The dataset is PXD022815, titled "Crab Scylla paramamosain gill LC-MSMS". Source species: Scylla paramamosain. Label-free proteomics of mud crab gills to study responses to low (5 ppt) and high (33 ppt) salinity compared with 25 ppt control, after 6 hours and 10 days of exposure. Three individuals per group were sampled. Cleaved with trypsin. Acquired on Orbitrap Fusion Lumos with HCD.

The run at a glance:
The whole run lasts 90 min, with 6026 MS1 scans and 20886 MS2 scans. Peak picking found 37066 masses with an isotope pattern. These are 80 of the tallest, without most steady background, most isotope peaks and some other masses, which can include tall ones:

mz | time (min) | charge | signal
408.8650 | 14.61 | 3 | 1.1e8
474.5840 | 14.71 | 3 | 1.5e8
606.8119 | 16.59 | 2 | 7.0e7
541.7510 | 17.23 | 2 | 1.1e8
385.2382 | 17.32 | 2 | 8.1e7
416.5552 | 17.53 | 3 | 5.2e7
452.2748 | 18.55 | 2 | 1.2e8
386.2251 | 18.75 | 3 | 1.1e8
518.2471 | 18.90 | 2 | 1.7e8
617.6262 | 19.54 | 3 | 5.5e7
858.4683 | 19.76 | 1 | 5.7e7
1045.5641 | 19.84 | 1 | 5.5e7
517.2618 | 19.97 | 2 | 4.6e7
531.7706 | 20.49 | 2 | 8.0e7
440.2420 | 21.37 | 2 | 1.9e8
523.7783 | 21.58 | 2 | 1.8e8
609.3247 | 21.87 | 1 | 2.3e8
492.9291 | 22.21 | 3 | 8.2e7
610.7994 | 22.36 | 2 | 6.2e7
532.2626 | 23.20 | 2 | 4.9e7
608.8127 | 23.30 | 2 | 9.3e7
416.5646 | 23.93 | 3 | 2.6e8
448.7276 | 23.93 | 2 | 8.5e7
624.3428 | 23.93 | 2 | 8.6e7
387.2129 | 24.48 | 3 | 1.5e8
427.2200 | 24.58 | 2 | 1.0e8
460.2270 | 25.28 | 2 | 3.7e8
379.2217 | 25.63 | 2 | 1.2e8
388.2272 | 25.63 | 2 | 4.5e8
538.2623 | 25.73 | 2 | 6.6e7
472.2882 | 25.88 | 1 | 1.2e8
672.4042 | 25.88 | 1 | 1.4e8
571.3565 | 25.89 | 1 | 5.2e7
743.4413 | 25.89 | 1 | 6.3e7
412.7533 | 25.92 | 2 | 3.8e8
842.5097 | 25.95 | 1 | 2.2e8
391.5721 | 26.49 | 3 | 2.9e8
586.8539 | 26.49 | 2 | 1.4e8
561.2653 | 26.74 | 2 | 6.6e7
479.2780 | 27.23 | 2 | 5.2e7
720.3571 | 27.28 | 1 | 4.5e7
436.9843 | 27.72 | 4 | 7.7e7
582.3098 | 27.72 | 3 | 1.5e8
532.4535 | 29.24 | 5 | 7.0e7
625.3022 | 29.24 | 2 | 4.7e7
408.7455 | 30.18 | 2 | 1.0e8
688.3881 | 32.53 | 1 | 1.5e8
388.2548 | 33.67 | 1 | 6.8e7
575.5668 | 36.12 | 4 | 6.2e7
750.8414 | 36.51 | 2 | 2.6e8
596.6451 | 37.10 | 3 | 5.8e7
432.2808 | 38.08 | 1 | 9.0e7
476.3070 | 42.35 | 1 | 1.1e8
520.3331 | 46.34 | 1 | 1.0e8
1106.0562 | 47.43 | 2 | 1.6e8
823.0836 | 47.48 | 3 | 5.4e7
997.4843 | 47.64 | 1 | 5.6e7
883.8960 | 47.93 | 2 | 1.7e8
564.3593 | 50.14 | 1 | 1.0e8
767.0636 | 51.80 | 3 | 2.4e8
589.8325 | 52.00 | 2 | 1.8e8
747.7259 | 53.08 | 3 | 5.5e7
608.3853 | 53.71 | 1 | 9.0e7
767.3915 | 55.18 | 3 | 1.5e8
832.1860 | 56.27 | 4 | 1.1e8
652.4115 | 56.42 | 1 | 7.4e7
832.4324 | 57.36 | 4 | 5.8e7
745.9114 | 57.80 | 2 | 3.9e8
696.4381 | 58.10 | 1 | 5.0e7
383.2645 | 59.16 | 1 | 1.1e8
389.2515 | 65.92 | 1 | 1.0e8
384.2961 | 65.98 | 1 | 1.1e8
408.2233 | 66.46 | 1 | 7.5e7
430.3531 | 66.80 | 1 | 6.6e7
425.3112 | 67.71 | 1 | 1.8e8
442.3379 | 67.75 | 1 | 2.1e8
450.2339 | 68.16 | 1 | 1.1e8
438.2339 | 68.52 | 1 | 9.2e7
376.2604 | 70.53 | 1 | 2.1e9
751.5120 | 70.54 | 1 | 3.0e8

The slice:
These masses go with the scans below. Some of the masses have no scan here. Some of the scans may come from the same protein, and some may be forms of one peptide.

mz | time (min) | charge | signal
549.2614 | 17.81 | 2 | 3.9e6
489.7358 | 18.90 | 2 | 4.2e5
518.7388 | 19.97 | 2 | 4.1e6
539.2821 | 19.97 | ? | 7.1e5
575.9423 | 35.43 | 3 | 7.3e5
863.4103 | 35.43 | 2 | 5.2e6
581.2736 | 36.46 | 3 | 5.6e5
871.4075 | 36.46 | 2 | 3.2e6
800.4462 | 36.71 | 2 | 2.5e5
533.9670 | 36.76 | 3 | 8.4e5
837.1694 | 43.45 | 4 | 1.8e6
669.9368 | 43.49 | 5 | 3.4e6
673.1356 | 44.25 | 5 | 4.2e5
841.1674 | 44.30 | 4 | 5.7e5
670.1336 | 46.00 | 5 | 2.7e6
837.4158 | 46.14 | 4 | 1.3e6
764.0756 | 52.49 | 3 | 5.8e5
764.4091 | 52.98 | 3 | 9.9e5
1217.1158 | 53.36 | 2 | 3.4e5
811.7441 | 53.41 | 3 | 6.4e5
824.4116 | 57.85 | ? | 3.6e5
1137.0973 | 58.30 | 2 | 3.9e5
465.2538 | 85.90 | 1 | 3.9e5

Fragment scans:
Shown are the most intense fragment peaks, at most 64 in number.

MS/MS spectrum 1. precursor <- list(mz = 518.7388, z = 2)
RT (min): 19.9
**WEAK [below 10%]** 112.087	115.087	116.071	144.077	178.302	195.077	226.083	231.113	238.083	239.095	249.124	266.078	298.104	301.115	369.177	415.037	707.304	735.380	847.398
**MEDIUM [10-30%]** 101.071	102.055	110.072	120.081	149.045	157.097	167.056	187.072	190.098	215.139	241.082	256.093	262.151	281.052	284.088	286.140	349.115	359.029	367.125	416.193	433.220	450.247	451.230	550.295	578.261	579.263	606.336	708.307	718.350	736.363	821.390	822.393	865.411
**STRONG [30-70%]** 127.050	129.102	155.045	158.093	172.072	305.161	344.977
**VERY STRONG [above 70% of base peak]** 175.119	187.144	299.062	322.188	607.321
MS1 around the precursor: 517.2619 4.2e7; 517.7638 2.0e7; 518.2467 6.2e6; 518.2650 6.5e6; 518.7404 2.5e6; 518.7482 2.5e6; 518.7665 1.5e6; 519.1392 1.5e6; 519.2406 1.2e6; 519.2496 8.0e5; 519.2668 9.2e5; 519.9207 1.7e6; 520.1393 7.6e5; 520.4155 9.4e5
Sequence: GNEEGVEFR (high, 99%)
Peak identities: 102.055 -> imm(E), 112.087 -> imm(R-NH3), 120.081 -> imm(F), 129.102 -> GV-CO internal, 144.077 -> a2+, 155.045 -> b2-NH3+, 157.097 -> GV internal, 158.093 -> y1-NH3+, 172.072 -> b2+, 175.119 -> y1+, 187.072 -> EG internal, 284.088 -> b3-NH3+, 286.140 -> EGV internal, 301.115 -> b3+, 305.161 -> y2-NH3+, 322.188 -> y2+, 433.220 -> y3-H2O+, 451.230 -> y3+, 550.295 -> y4+, 607.321 -> y5+, 718.350 -> y6-H2O+, 736.363 -> y6+, 847.398 -> y7-H2O+, 865.411 -> y7+

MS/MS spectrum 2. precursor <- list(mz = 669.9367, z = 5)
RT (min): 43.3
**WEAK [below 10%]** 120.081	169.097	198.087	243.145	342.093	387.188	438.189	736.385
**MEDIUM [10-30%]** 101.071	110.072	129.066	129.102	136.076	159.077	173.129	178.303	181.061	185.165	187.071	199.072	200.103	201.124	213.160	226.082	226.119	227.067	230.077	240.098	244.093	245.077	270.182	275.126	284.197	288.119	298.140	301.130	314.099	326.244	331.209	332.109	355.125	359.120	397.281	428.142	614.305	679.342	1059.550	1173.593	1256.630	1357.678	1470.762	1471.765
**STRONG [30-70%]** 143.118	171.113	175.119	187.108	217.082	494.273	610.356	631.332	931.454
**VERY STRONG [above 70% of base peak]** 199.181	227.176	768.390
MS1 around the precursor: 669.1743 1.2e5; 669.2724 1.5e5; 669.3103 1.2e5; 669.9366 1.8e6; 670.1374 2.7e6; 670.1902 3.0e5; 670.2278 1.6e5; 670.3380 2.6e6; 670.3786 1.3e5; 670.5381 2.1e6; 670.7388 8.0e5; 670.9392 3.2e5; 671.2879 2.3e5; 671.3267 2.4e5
Sequence: LLVAVTDAQQDVNDESIITM(ox)NKYHHYGVR (fairly high, 90%)
Peak identities: 101.071 -> imm(Q), 110.072 -> imm(H), 136.076 -> imm(Y), 143.118 -> VA-CO internal, 159.077 -> DA-CO internal, 171.113 -> VA internal, 173.129 -> VT-CO internal, 175.119 -> y1+, 185.165 -> LV-CO internal, 187.071 -> DA internal, 199.072 -> TD-H2O internal, 199.181 -> a2+, 200.103 -> AQ internal, 201.124 -> VT internal, 213.160 -> LV internal, 217.082 -> TD internal, 227.067 -> DE-H2O internal, 227.176 -> b2+, 230.077 -> ND internal, 243.145 -> NK internal, 244.093 -> QD internal, 245.077 -> DE internal, 270.182 -> VAV internal, 275.126 -> HH internal, 284.197 -> LVA internal, 288.119 -> TDA internal, 301.130 -> YH internal, 314.099 -> DES-H2O internal, 326.244 -> b3+, 331.209 -> y3+, 332.109 -> DES internal, 359.120 -> NDE internal, 387.188 -> AVTD internal, 397.281 -> b4+, 438.189 -> YHH internal, 494.273 -> y4+, 614.305 -> y5-NH3+, 631.332 -> y5+, 768.390 -> y6+, 931.454 -> y7+, 1059.550 -> y8+, 1173.593 -> y9+, 1256.630 -> y10-CH4SO+, 1357.678 -> y11-CH4SO+, 1470.762 -> y12-CH4SO+, 1471.765 -> y12-CH4SO+ isotope

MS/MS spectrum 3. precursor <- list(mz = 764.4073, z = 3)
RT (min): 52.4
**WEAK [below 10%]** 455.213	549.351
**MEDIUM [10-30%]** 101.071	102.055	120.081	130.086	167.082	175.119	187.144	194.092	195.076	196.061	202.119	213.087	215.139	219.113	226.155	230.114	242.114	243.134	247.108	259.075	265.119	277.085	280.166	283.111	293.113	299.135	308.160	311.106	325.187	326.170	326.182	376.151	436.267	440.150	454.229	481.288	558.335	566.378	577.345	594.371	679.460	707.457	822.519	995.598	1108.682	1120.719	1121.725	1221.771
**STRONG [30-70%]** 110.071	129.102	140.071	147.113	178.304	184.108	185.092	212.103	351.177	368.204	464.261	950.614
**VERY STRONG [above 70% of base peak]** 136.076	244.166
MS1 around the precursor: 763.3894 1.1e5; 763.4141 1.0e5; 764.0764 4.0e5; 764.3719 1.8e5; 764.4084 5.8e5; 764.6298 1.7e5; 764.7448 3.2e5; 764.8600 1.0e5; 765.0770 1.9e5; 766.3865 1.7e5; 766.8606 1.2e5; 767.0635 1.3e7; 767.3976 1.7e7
Sequence: QTLEM(ox)YESATGIPNRLLLPK via the M+1 peak (fairly high, 90%)
Peak identities: 101.071 -> a1+, 102.055 -> imm(E), 129.102 -> y1-H2O+, 130.086 -> y1-NH3+, 136.076 -> imm(Y), 147.113 -> y1+, 202.119 -> a2+, 212.103 -> b2-H2O+, 213.087 -> b2-NH3+, 226.155 -> y2-H2O+, 230.114 -> b2+, 244.166 -> y2+, 325.187 -> b3-H2O+, 326.170 -> b3-NH3+, 368.204 -> PNR internal, 440.150 -> EM(ox)Y internal, 454.229 -> b4-H2O+, 455.213 -> b4-NH3+, 481.288 -> IPNR internal, 594.371 -> PNRLL internal, 707.457 -> PNRLLL internal, 950.614 -> y8+, 1120.719 -> y10+, 1121.725 -> y10+ isotope, 1221.771 -> y11+

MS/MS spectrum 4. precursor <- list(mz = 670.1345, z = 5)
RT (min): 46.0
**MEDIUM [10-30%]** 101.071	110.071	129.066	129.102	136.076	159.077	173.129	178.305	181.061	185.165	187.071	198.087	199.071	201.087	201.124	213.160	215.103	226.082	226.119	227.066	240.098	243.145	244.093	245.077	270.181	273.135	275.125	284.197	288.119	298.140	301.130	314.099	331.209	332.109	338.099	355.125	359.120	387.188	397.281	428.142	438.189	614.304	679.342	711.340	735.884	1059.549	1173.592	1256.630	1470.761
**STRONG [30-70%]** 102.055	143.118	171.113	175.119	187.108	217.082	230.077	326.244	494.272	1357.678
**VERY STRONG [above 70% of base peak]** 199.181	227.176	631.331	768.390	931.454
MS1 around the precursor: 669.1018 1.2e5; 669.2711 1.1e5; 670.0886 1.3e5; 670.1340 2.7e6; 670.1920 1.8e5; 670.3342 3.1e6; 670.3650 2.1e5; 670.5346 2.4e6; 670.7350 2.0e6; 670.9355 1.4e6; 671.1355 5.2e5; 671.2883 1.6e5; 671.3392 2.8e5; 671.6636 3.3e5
Sequence: LLVAVTDAEQDVNDESIITM(ox)NKYHHYGVR (fairly high, 90%)
Peak identities: 101.071 -> imm(Q), 102.055 -> imm(E), 110.071 -> imm(H), 136.076 -> imm(Y), 143.118 -> VA-CO internal, 159.077 -> DA-CO internal, 171.113 -> VA internal, 173.129 -> VT-CO internal, 175.119 -> y1+, 185.165 -> LV-CO internal, 187.071 -> DA internal, 187.108 -> DV-CO internal, 199.071 -> TD-H2O internal, 199.181 -> a2+, 201.087 -> AE internal, 201.124 -> VT internal, 213.160 -> LV internal, 215.103 -> DV internal, 217.082 -> TD internal, 227.066 -> DE-H2O internal, 227.176 -> b2+, 230.077 -> ND internal, 243.145 -> NK internal, 244.093 -> QD internal, 245.077 -> DE internal, 270.181 -> VAV internal, 273.135 -> YH-CO internal, 275.125 -> HH internal, 284.197 -> LVA internal, 288.119 -> TDA internal, 301.130 -> YH internal, 314.099 -> DES-H2O internal, 326.244 -> b3+, 331.209 -> y3+, 332.109 -> DES internal, 359.120 -> NDE internal, 387.188 -> AVTD internal, 397.281 -> b4+, 438.189 -> YHH internal, 494.272 -> y4+, 614.304 -> y5-NH3+, 631.331 -> y5+, 679.342 -> y11-CH4SO++, 711.340 -> y11++, 768.390 -> y6+, 931.454 -> y7+, 1059.549 -> y8+, 1173.592 -> y9+, 1256.630 -> y10-CH4SO+, 1357.678 -> y11-CH4SO+, 1470.761 -> y12-CH4SO+

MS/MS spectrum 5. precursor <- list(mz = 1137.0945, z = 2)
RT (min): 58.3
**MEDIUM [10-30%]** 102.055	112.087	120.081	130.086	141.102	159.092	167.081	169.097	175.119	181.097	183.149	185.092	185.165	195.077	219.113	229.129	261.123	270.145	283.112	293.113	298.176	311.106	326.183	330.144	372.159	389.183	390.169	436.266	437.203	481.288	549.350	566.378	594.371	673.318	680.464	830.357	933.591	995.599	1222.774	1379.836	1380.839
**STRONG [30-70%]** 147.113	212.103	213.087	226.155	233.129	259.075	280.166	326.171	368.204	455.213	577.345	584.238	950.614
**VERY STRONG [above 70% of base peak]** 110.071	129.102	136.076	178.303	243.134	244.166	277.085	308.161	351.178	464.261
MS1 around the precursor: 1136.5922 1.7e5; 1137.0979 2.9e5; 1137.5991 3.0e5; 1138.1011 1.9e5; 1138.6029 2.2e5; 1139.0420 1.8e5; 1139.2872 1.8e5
Sequence: (pyro)-QTLEM(ox)YESATGIPNRLLLPK (fairly high, 90%)
Peak identities: 102.055 -> imm(E), 112.087 -> imm(R-NH3), 129.102 -> y1-H2O+, 130.086 -> y1-NH3+, 136.076 -> imm(Y), 147.113 -> y1+, 185.092 -> a2+, 195.077 -> b2-H2O+, 213.087 -> b2+, 226.155 -> y2-H2O+, 244.166 -> y2+, 298.176 -> a3+, 308.161 -> b3-H2O+, 326.171 -> b3+, 368.204 -> PNR internal, 372.159 -> LEM(ox)-H2O internal, 390.169 -> LEM(ox) internal, 437.203 -> b4-H2O+, 455.213 -> b4+, 481.288 -> IPNR internal, 584.238 -> b5-H2O+, 594.371 -> PNRLL internal, 830.357 -> b7-CH4SO+, 933.591 -> y8-NH3+, 950.614 -> y8+, 1379.836 -> y13+, 1380.839 -> y13+ isotope

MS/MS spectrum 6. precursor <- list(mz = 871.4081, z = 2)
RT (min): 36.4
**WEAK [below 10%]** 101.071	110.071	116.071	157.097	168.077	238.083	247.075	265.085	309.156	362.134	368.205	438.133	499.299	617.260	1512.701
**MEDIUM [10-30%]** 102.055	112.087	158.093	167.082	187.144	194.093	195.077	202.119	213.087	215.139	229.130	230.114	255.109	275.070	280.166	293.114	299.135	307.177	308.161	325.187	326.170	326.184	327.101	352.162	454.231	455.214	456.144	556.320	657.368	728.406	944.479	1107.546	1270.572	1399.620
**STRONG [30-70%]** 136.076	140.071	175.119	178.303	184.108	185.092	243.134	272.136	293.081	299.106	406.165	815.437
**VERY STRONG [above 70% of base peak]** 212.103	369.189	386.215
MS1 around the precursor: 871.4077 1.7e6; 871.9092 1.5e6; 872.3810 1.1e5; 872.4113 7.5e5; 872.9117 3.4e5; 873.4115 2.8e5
Sequence: QTLEM(diox)YESATGIPNR (fairly high, 90%)
Peak identities: 101.071 -> a1+, 102.055 -> imm(E), 112.087 -> imm(R-NH3), 136.076 -> imm(Y), 158.093 -> y1-NH3+, 175.119 -> y1+, 187.144 -> TL-CO internal, 202.119 -> a2+, 212.103 -> b2-H2O+, 213.087 -> b2-NH3+, 215.139 -> TL internal, 230.114 -> b2+, 243.134 -> LE internal, 265.085 -> EM(diox)-CO internal, 272.136 -> y2-NH3+, 275.070 -> EM(diox)-H2O internal, 293.081 -> EM(diox) internal, 293.114 -> YE internal, 299.106 -> M(diox)Y-CO internal, 325.187 -> b3-H2O+, 326.170 -> b3-NH3+, 327.101 -> M(diox)Y internal, 368.205 -> y3-H2O+, 369.189 -> y3-NH3+, 386.215 -> y3+, 406.165 -> LEM(diox) internal, 438.133 -> EM(diox)Y-H2O internal, 454.231 -> b4-H2O+, 455.214 -> b4-NH3+, 456.144 -> EM(diox)Y internal, 499.299 -> y4+, 556.320 -> y5+, 617.260 -> b5-H2O+, 657.368 -> y6+, 728.406 -> y7+, 815.437 -> y8+, 944.479 -> y9+, 1107.546 -> y10+, 1270.572 -> y11+, 1399.620 -> y12+, 1512.701 -> y13+

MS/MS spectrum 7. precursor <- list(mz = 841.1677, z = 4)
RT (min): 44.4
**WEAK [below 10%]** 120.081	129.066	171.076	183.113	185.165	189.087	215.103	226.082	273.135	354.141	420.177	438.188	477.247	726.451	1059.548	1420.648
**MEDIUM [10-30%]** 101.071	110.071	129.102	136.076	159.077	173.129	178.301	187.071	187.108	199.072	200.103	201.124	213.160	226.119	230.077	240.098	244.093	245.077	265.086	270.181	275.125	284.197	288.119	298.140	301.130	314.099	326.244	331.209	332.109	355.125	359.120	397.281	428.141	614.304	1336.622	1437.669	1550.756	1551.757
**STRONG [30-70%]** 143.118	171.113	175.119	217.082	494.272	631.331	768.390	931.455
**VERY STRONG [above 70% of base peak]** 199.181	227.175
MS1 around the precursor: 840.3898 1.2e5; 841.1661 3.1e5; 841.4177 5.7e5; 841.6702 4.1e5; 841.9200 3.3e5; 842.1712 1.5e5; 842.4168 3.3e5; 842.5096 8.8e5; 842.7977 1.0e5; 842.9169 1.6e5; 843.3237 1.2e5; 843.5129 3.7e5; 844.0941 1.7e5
Sequence: LLVAVTDAQQDVNDESIITM(diox)NKYHHYGVR (low, 40%); alternatively something unlisted (low, 60%)
Peak identities: 101.071 -> imm(Q), 110.071 -> imm(H), 136.076 -> imm(Y), 143.118 -> VA-CO internal, 159.077 -> DA-CO internal, 171.113 -> VA internal, 173.129 -> VT-CO internal, 175.119 -> y1+, 183.113 -> VT-H2O internal, 185.165 -> LV-CO internal, 187.071 -> DA internal, 187.108 -> DV-CO internal, 189.087 -> TD-CO internal, 199.072 -> TD-H2O internal, 199.181 -> a2+, 200.103 -> AQ internal, 201.124 -> VT internal, 213.160 -> LV internal, 215.103 -> DV internal, 217.082 -> TD internal, 227.175 -> b2+, 230.077 -> ND internal, 244.093 -> QD internal, 245.077 -> DE internal, 265.086 -> TM(diox) internal, 270.181 -> VAV internal, 273.135 -> YH-CO internal, 275.125 -> HH internal, 284.197 -> LVA internal, 288.119 -> TDA internal, 301.130 -> YH internal, 314.099 -> DES-H2O internal, 326.244 -> b3+, 331.209 -> y3+, 332.109 -> DES internal, 359.120 -> NDE internal, 397.281 -> b4+, 438.188 -> YHH internal, 477.247 -> y4-NH3+, 494.272 -> y4+, 614.304 -> y5-NH3+, 631.331 -> y5+, 768.390 -> y6+, 931.455 -> y7+, 1059.548 -> y8+, 1336.622 -> y10+, 1420.648 -> y11-NH3+, 1437.669 -> y11+, 1550.756 -> y12+, 1551.757 -> y12+ isotope

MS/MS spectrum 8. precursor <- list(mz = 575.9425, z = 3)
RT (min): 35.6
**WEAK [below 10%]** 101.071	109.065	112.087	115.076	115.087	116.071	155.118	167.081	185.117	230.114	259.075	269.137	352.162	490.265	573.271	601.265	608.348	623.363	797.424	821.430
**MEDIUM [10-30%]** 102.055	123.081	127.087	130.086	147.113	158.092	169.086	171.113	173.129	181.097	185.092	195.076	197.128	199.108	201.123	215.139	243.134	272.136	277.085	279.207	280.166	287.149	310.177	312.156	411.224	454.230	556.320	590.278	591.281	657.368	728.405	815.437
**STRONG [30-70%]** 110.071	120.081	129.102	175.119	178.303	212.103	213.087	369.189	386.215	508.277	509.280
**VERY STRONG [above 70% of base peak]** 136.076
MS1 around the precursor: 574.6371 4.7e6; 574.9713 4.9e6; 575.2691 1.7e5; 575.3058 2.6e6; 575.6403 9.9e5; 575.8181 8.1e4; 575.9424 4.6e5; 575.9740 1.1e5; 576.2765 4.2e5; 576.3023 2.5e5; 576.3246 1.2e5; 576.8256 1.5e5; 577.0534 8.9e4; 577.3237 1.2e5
Relative to scan 6, the neutral mass is about 16.00 Da lighter. The peaks in common include scan 6's b2+, y1+, y3+, y5+, y6+, y7+ and y8+.
Sequence: QTLEM(ox)YESATGIPNR (high, 99%)
Peak identities: 101.071 -> a1+, 102.055 -> imm(E), 112.087 -> imm(R-NH3), 136.076 -> imm(Y), 158.092 -> y1-NH3+, 175.119 -> y1+, 212.103 -> b2-H2O+, 213.087 -> b2-NH3+, 230.114 -> b2+, 272.136 -> y2-NH3+, 369.189 -> y3-NH3+, 386.215 -> y3+, 454.230 -> b4-H2O+, 556.320 -> y5+, 601.265 -> b5-H2O+, 657.368 -> y6+, 728.405 -> y7+, 797.424 -> y8-H2O+, 815.437 -> y8+

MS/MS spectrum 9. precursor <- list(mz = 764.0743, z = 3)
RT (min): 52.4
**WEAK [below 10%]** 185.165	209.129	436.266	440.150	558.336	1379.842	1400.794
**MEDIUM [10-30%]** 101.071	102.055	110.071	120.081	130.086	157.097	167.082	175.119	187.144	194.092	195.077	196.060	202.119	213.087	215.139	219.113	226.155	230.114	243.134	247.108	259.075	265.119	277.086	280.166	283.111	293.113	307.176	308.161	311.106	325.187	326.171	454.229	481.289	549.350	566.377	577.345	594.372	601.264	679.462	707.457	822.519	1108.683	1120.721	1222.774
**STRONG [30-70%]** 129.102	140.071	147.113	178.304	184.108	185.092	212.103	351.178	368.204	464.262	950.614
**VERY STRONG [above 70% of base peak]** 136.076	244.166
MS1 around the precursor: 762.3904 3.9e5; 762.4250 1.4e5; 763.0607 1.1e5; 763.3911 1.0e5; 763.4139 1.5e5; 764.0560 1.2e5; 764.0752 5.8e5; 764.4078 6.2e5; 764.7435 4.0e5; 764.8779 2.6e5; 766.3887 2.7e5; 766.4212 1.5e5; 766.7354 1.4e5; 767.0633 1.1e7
Relative to scan 5, this peptide measures about 17.03 Da heavier. Shared peaks include scan 5's y1+, y2+, y8+ and y13+. Moved by the same mass: scan 5's b2+ to 230.114.
Sequence: QTLEM(ox)YESATGIPNRLLLPK (fairly high, 90%)
Peak identities: 101.071 -> a1+, 102.055 -> imm(E), 129.102 -> y1-H2O+, 130.086 -> y1-NH3+, 136.076 -> imm(Y), 147.113 -> y1+, 202.119 -> a2+, 212.103 -> b2-H2O+, 213.087 -> b2-NH3+, 226.155 -> y2-H2O+, 230.114 -> b2+, 244.166 -> y2+, 325.187 -> b3-H2O+, 326.171 -> b3-NH3+, 368.204 -> PNR internal, 440.150 -> EM(ox)Y internal, 454.229 -> b4-H2O+, 481.289 -> IPNR internal, 594.372 -> PNRLL internal, 601.264 -> b5-H2O+, 707.457 -> PNRLLL internal, 950.614 -> y8+, 1120.721 -> y10+, 1379.842 -> y13+

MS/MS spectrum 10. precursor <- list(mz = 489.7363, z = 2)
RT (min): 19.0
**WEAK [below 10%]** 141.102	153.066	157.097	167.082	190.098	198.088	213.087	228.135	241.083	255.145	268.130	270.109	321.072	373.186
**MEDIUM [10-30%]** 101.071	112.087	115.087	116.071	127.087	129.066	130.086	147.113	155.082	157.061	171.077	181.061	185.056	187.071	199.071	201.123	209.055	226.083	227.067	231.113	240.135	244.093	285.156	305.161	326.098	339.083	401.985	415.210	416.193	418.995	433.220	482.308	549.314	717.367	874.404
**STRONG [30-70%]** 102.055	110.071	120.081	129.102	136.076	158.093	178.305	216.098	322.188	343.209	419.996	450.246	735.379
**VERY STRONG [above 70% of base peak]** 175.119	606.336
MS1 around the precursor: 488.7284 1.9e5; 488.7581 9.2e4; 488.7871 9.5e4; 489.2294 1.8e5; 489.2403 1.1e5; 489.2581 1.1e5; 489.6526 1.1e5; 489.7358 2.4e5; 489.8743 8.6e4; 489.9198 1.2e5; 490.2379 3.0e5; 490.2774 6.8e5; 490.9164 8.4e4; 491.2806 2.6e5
Sequence: NEEGVQFR (high, 99%)
Peak identities: 101.071 -> imm(Q), 102.055 -> imm(E), 112.087 -> imm(R-NH3), 120.081 -> imm(F), 158.093 -> y1-NH3+, 175.119 -> y1+, 216.098 -> a2+, 226.083 -> b2-H2O+, 227.067 -> b2-NH3+, 244.093 -> b2+, 285.156 -> GVQ internal, 305.161 -> y2-NH3+, 322.188 -> y2+, 433.220 -> y3-NH3+, 450.246 -> y3+, 549.314 -> y4+, 606.336 -> y5+, 717.367 -> y6-H2O+, 735.379 -> y6+

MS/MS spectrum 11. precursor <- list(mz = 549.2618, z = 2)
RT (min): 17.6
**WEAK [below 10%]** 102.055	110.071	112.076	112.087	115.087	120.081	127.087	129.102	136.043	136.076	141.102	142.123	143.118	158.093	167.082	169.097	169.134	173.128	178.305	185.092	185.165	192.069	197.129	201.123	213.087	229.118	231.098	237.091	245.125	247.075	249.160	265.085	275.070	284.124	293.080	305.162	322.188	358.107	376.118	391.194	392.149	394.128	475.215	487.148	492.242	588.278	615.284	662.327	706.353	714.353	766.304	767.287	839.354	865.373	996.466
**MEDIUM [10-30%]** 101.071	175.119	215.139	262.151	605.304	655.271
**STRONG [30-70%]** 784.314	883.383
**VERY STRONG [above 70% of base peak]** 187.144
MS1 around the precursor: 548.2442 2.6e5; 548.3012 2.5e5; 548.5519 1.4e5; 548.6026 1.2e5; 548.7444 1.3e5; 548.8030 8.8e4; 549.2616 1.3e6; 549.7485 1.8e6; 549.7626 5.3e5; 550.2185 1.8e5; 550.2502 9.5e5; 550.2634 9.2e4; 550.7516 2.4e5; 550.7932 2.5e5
Sequence: TLVEM(diox)TESR (fairly high, 90%)
Peak identities: 102.055 -> imm(E), 112.087 -> imm(R-NH3), 158.093 -> y1-NH3+, 175.119 -> y1+, 187.144 -> a2+, 197.129 -> b2-H2O+, 201.123 -> VE-CO internal, 213.087 -> TE-H2O internal, 215.139 -> b2+, 229.118 -> VE internal, 231.098 -> TE internal, 237.091 -> M(diox)T-CO internal, 245.125 -> y2-NH3+, 247.075 -> M(diox)T-H2O internal, 262.151 -> y2+, 265.085 -> M(diox)T internal, 275.070 -> EM(diox)-H2O internal, 293.080 -> EM(diox) internal, 376.118 -> EM(diox)T-H2O internal, 391.194 -> y3+, 392.149 -> VEM(diox) internal, 394.128 -> EM(diox)T internal, 475.215 -> y4-NH3+, 492.242 -> y4+, 655.271 -> y5+, 766.304 -> y6-H2O+, 767.287 -> y6-NH3+, 784.314 -> y6+, 865.373 -> y7-H2O+, 883.383 -> y7+, 996.466 -> y8+

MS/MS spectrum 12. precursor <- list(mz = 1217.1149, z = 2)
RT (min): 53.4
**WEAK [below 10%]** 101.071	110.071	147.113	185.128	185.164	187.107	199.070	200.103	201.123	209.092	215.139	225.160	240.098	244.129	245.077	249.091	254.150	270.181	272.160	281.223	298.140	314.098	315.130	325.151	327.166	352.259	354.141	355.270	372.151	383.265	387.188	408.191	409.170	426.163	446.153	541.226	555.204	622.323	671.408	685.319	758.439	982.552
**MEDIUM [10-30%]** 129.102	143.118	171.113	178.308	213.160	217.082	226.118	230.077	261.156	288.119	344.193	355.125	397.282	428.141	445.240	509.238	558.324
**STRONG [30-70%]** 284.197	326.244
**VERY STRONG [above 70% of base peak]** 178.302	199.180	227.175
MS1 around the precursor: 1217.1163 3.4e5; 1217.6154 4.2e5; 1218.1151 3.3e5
Relative to scan 2, this peptide measures about 912.43 Da lighter. Recurring here: that scan's b2+, b3+ and b4+. Shifted by that mass: scan 2's y8+ to 147.113 (y1+ here), y9+ to 261.156 (y2+ here).
Sequence: LLVAVTDAQQDVNDESIITM(ox)NK (fairly high, 90%)
Peak identities: 101.071 -> imm(Q), 129.102 -> y1-H2O+, 147.113 -> y1+, 199.180 -> a2+, 227.175 -> b2+, 244.129 -> y2-NH3+, 254.150 -> AVT-H2O internal, 261.156 -> y2+, 270.181 -> VAV internal, 272.160 -> AVT internal, 284.197 -> LVA internal, 288.119 -> TDA internal, 315.130 -> DAQ internal, 326.244 -> b3+, 344.193 -> y3-CH4SO+, 372.151 -> QQD internal, 383.265 -> LVAV internal, 387.188 -> AVTD internal, 397.282 -> b4+, 408.191 -> y3+, 445.240 -> y4-CH4SO+, 446.153 -> NDES internal, 509.238 -> y4+, 558.324 -> y5-CH4SO+, 622.323 -> y5+, 671.408 -> y6-CH4SO+, 758.439 -> y7-CH4SO+

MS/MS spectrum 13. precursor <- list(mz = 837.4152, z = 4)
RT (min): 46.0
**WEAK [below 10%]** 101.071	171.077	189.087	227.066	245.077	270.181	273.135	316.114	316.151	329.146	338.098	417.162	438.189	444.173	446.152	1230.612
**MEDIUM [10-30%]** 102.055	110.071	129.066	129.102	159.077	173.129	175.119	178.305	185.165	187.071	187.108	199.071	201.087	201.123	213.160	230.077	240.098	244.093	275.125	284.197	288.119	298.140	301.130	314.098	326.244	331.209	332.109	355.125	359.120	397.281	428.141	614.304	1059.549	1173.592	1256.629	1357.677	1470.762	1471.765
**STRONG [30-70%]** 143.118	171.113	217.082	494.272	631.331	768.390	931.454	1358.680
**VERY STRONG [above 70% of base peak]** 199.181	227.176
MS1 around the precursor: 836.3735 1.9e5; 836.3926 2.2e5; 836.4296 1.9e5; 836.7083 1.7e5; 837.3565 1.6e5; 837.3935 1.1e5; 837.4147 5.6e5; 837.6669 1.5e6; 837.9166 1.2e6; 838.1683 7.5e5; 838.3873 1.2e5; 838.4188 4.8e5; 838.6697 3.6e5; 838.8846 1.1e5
Same neutral mass as scan 4, at another charge and at about the same time. The peaks in common include that scan's y1+, y3+, y4+, y5+, y6+, y7+, y8+ and y9+.
Sequence: LLVAVTDAEQDVNDESIITM(ox)NKYHHYGVR (fairly high, 90%)
Peak identities: 101.071 -> imm(Q), 102.055 -> imm(E), 110.071 -> imm(H), 143.118 -> VA-CO internal, 159.077 -> DA-CO internal, 171.113 -> VA internal, 173.129 -> VT-CO internal, 175.119 -> y1+, 185.165 -> LV-CO internal, 187.071 -> DA internal, 189.087 -> TD-CO internal, 199.071 -> TD-H2O internal, 199.181 -> a2+, 201.087 -> AE internal, 201.123 -> VT internal, 213.160 -> LV internal, 217.082 -> TD internal, 227.066 -> DE-H2O internal, 227.176 -> b2+, 230.077 -> ND internal, 244.093 -> QD internal, 245.077 -> DE internal, 270.181 -> VAV internal, 273.135 -> YH-CO internal, 275.125 -> HH internal, 284.197 -> LVA internal, 288.119 -> TDA internal, 298.140 -> VTD-H2O internal, 301.130 -> YH internal, 314.098 -> DES-H2O internal, 316.114 -> DAE internal, 316.151 -> VTD internal, 326.244 -> b3+, 329.146 -> AEQ internal, 331.209 -> y3+, 332.109 -> DES internal, 359.120 -> NDE internal, 397.281 -> b4+, 417.162 -> TDAE internal, 438.189 -> YHH internal, 444.173 -> DAEQ internal, 446.152 -> NDES internal, 494.272 -> y4+, 614.304 -> y5-NH3+, 631.331 -> y5+, 768.390 -> y6+, 931.454 -> y7+, 1059.549 -> y8+, 1173.592 -> y9+, 1256.629 -> y10-CH4SO+, 1357.677 -> y11-CH4SO+, 1358.680 -> y11-CH4SO+ isotope, 1470.762 -> y12-CH4SO+, 1471.765 -> y12-CH4SO+ isotope

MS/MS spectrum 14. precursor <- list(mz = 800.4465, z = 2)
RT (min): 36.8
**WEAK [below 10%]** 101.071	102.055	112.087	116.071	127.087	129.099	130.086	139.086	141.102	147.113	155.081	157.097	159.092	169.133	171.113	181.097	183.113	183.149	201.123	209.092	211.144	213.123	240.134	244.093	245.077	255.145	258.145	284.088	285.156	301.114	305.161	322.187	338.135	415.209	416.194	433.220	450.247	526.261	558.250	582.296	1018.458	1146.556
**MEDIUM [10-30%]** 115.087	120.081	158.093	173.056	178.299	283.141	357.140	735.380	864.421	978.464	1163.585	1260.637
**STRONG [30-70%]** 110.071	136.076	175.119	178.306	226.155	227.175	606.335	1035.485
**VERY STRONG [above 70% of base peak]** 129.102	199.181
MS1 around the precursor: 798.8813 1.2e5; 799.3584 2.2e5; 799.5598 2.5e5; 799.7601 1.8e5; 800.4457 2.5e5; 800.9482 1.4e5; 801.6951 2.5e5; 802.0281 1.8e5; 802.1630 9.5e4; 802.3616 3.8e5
Compared with scan 10, the neutral mass is about 621.42 Da heavier. Shared peaks include that scan's y1+, y2+, y3+, y5+ and y6+.
Sequence: LLLPKGNEEGVQFR (high, 99%)
Peak identities: 101.071 -> imm(Q), 102.055 -> imm(E), 112.087 -> imm(R-NH3), 120.081 -> imm(F), 129.102 -> GV-CO internal, 157.097 -> GV internal, 158.093 -> y1-NH3+, 175.119 -> y1+, 183.149 -> LP-CO internal, 199.181 -> a2+, 211.144 -> LP internal, 226.155 -> PK internal, 227.175 -> b2+, 244.093 -> NE internal, 285.156 -> GVQ internal, 301.114 -> GNE internal, 305.161 -> y2-NH3+, 322.187 -> y2+, 433.220 -> y3-NH3+, 450.247 -> y3+, 526.261 -> PKGNE internal, 582.296 -> y10++, 606.335 -> y5+, 735.380 -> y6+, 864.421 -> y7+, 978.464 -> y8+, 1018.458 -> y9-NH3+, 1035.485 -> y9+, 1146.556 -> y10-NH3+, 1163.585 -> y10+, 1260.637 -> y11+

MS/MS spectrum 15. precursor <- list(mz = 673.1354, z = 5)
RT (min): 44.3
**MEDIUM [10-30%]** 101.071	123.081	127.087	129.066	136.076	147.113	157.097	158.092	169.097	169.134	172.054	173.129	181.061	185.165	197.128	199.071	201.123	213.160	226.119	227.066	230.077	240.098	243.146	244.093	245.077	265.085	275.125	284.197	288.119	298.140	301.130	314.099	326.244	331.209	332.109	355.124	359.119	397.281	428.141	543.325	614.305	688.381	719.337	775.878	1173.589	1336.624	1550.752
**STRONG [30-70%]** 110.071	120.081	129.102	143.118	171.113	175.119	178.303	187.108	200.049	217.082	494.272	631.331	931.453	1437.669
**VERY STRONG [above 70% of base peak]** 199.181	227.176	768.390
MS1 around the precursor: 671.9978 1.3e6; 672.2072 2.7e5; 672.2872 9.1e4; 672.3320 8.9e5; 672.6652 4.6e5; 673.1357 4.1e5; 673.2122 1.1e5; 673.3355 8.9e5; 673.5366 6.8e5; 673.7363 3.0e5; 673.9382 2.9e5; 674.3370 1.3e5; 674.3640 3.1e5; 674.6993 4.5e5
Sequence: LLVAVTDAQQDVNDESIITM(diox)NKYHHYGVR (low, 40%); alternatively something unlisted (low, 60%)
Peak identities: 101.071 -> imm(Q), 110.071 -> imm(H), 129.102 -> GV-CO internal, 136.076 -> imm(Y), 143.118 -> VA-CO internal, 157.097 -> GV internal, 158.092 -> y1-NH3+, 171.113 -> VA internal, 173.129 -> VT-CO internal, 175.119 -> y1+, 185.165 -> LV-CO internal, 199.071 -> TD-H2O internal, 199.181 -> a2+, 201.123 -> VT internal, 213.160 -> LV internal, 217.082 -> TD internal, 227.066 -> DE-H2O internal, 227.176 -> b2+, 230.077 -> ND internal, 243.146 -> NK internal, 244.093 -> QD internal, 245.077 -> DE internal, 265.085 -> TM(diox) internal, 275.125 -> HH internal, 284.197 -> LVA internal, 288.119 -> TDA internal, 301.130 -> YH internal, 314.099 -> DES-H2O internal, 326.244 -> b3+, 331.209 -> y3+, 332.109 -> DES internal, 359.119 -> NDE internal, 397.281 -> b4+, 494.272 -> y4+, 614.305 -> y5-NH3+, 631.331 -> y5+, 719.337 -> y11++, 768.390 -> y6+, 775.878 -> y12++, 931.453 -> y7+, 1173.589 -> y9+, 1336.624 -> y10+, 1437.669 -> y11+, 1550.752 -> y12+

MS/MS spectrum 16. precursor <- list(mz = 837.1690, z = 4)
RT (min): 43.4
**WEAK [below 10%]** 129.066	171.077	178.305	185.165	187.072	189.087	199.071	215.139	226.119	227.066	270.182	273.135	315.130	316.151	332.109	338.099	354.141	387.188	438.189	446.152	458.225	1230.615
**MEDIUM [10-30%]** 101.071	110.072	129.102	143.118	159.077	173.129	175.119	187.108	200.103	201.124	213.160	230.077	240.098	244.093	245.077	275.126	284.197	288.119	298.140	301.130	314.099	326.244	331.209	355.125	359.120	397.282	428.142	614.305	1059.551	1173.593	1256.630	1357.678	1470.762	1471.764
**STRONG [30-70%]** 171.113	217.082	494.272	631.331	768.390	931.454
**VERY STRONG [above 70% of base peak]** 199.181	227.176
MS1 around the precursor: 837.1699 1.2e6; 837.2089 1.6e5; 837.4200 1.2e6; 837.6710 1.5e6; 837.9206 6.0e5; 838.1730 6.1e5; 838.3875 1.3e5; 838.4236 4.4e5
Same neutral mass as scan 2, in a different charge state and at about the same time. Recurring here: scan 2's y1+, y3+, y4+, y5+, y6+, y7+, y8+ and y9+.
Sequence: LLVAVTDAQQDVNDESIITM(ox)NKYHHYGVR (fairly high, 90%)
Peak identities: 101.071 -> imm(Q), 110.072 -> imm(H), 143.118 -> VA-CO internal, 159.077 -> DA-CO internal, 171.113 -> VA internal, 173.129 -> VT-CO internal, 175.119 -> y1+, 185.165 -> LV-CO internal, 187.072 -> DA internal, 189.087 -> TD-CO internal, 199.071 -> TD-H2O internal, 199.181 -> a2+, 200.103 -> AQ internal, 201.124 -> VT internal, 213.160 -> LV internal, 215.139 -> IT internal, 217.082 -> TD internal, 227.066 -> DE-H2O internal, 227.176 -> b2+, 230.077 -> ND internal, 244.093 -> QD internal, 245.077 -> DE internal, 270.182 -> VAV internal, 273.135 -> YH-CO internal, 275.126 -> HH internal, 284.197 -> LVA internal, 288.119 -> TDA internal, 298.140 -> VTD-H2O internal, 301.130 -> YH internal, 314.099 -> DES-H2O internal, 315.130 -> DAQ internal, 316.151 -> VTD internal, 326.244 -> b3+, 331.209 -> y3+, 332.109 -> DES internal, 359.120 -> NDE internal, 387.188 -> AVTD internal, 397.282 -> b4+, 438.189 -> YHH internal, 446.152 -> NDES internal, 494.272 -> y4+, 614.305 -> y5-NH3+, 631.331 -> y5+, 768.390 -> y6+, 931.454 -> y7+, 1059.551 -> y8+, 1173.593 -> y9+, 1256.630 -> y10-CH4SO+, 1357.678 -> y11-CH4SO+, 1470.762 -> y12-CH4SO+, 1471.764 -> y12-CH4SO+ isotope

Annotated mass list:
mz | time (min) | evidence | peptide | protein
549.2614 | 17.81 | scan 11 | TLVEM(diox)TESR | Cryptocyanin (A0AAW0UDB6)
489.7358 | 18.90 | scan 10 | NEEGVQFR | Cryptocyanin (A0AAW0UDB6)
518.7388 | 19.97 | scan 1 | GNEEGVEFR | Cryptocyanin (A0AAW0UDB6) (or a close relative)
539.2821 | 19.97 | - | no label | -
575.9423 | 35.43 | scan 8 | QTLEM(ox)YESATGIPNR | Cryptocyanin (A0AAW0UDB6)
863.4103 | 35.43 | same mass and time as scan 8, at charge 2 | QTLEM(ox)YESATGIPNR | Cryptocyanin (A0AAW0UDB6)
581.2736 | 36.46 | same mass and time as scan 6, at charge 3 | QTLEM(diox)YESATGIPNR | Cryptocyanin (A0AAW0UDB6)
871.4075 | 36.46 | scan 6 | QTLEM(diox)YESATGIPNR | Cryptocyanin (A0AAW0UDB6)
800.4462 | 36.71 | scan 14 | LLLPKGNEEGVQFR | Cryptocyanin (A0AAW0UDB6)
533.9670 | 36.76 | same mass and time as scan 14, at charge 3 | LLLPKGNEEGVQFR | Cryptocyanin (A0AAW0UDB6)
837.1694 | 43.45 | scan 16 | LLVAVTDAQQDVNDESIITM(ox)NKYHHYGVR | Cryptocyanin (A0AAW0UDB6)
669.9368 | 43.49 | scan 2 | LLVAVTDAQQDVNDESIITM(ox)NKYHHYGVR | Cryptocyanin (A0AAW0UDB6)
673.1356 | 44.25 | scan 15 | LLVAVTDAQQDVNDESIITM(diox)NKYHHYGVR (only a guess) | Cryptocyanin (A0AAW0UDB6), if the peptide is right
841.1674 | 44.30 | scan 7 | LLVAVTDAQQDVNDESIITM(diox)NKYHHYGVR (only a guess) | Cryptocyanin (A0AAW0UDB6), if the peptide is right
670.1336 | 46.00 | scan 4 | LLVAVTDAEQDVNDESIITM(ox)NKYHHYGVR | Cryptocyanin (A0AAW0UDB6) (or a close relative)
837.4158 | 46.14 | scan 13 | LLVAVTDAEQDVNDESIITM(ox)NKYHHYGVR | Cryptocyanin (A0AAW0UDB6) (or a close relative)
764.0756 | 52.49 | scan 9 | QTLEM(ox)YESATGIPNRLLLPK | Cryptocyanin (A0AAW0UDB6)
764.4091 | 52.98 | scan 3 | QTLEM(ox)YESATGIPNRLLLPK via the M+1 peak | Cryptocyanin (A0AAW0UDB6)
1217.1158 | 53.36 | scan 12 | LLVAVTDAQQDVNDESIITM(ox)NK | Cryptocyanin (A0AAW0UDB6)
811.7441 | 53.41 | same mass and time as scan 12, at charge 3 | LLVAVTDAQQDVNDESIITM(ox)NK | Cryptocyanin (A0AAW0UDB6)
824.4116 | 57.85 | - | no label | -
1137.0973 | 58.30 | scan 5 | (pyro)-QTLEM(ox)YESATGIPNRLLLPK | Cryptocyanin (A0AAW0UDB6)
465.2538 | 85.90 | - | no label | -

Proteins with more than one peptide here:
- Scans 1, 2, 3, 4, 5, 6, 8, 9, 10, 11, 12, 13, 14 and 16: 9 peptides of Cryptocyanin (O3P69_003805, A0AAW0UDB6). These scans cover residues 564-630 of its 678 residues. 2 of the peptides could also come from a close relative. Scans 7 and 15 may belong here too.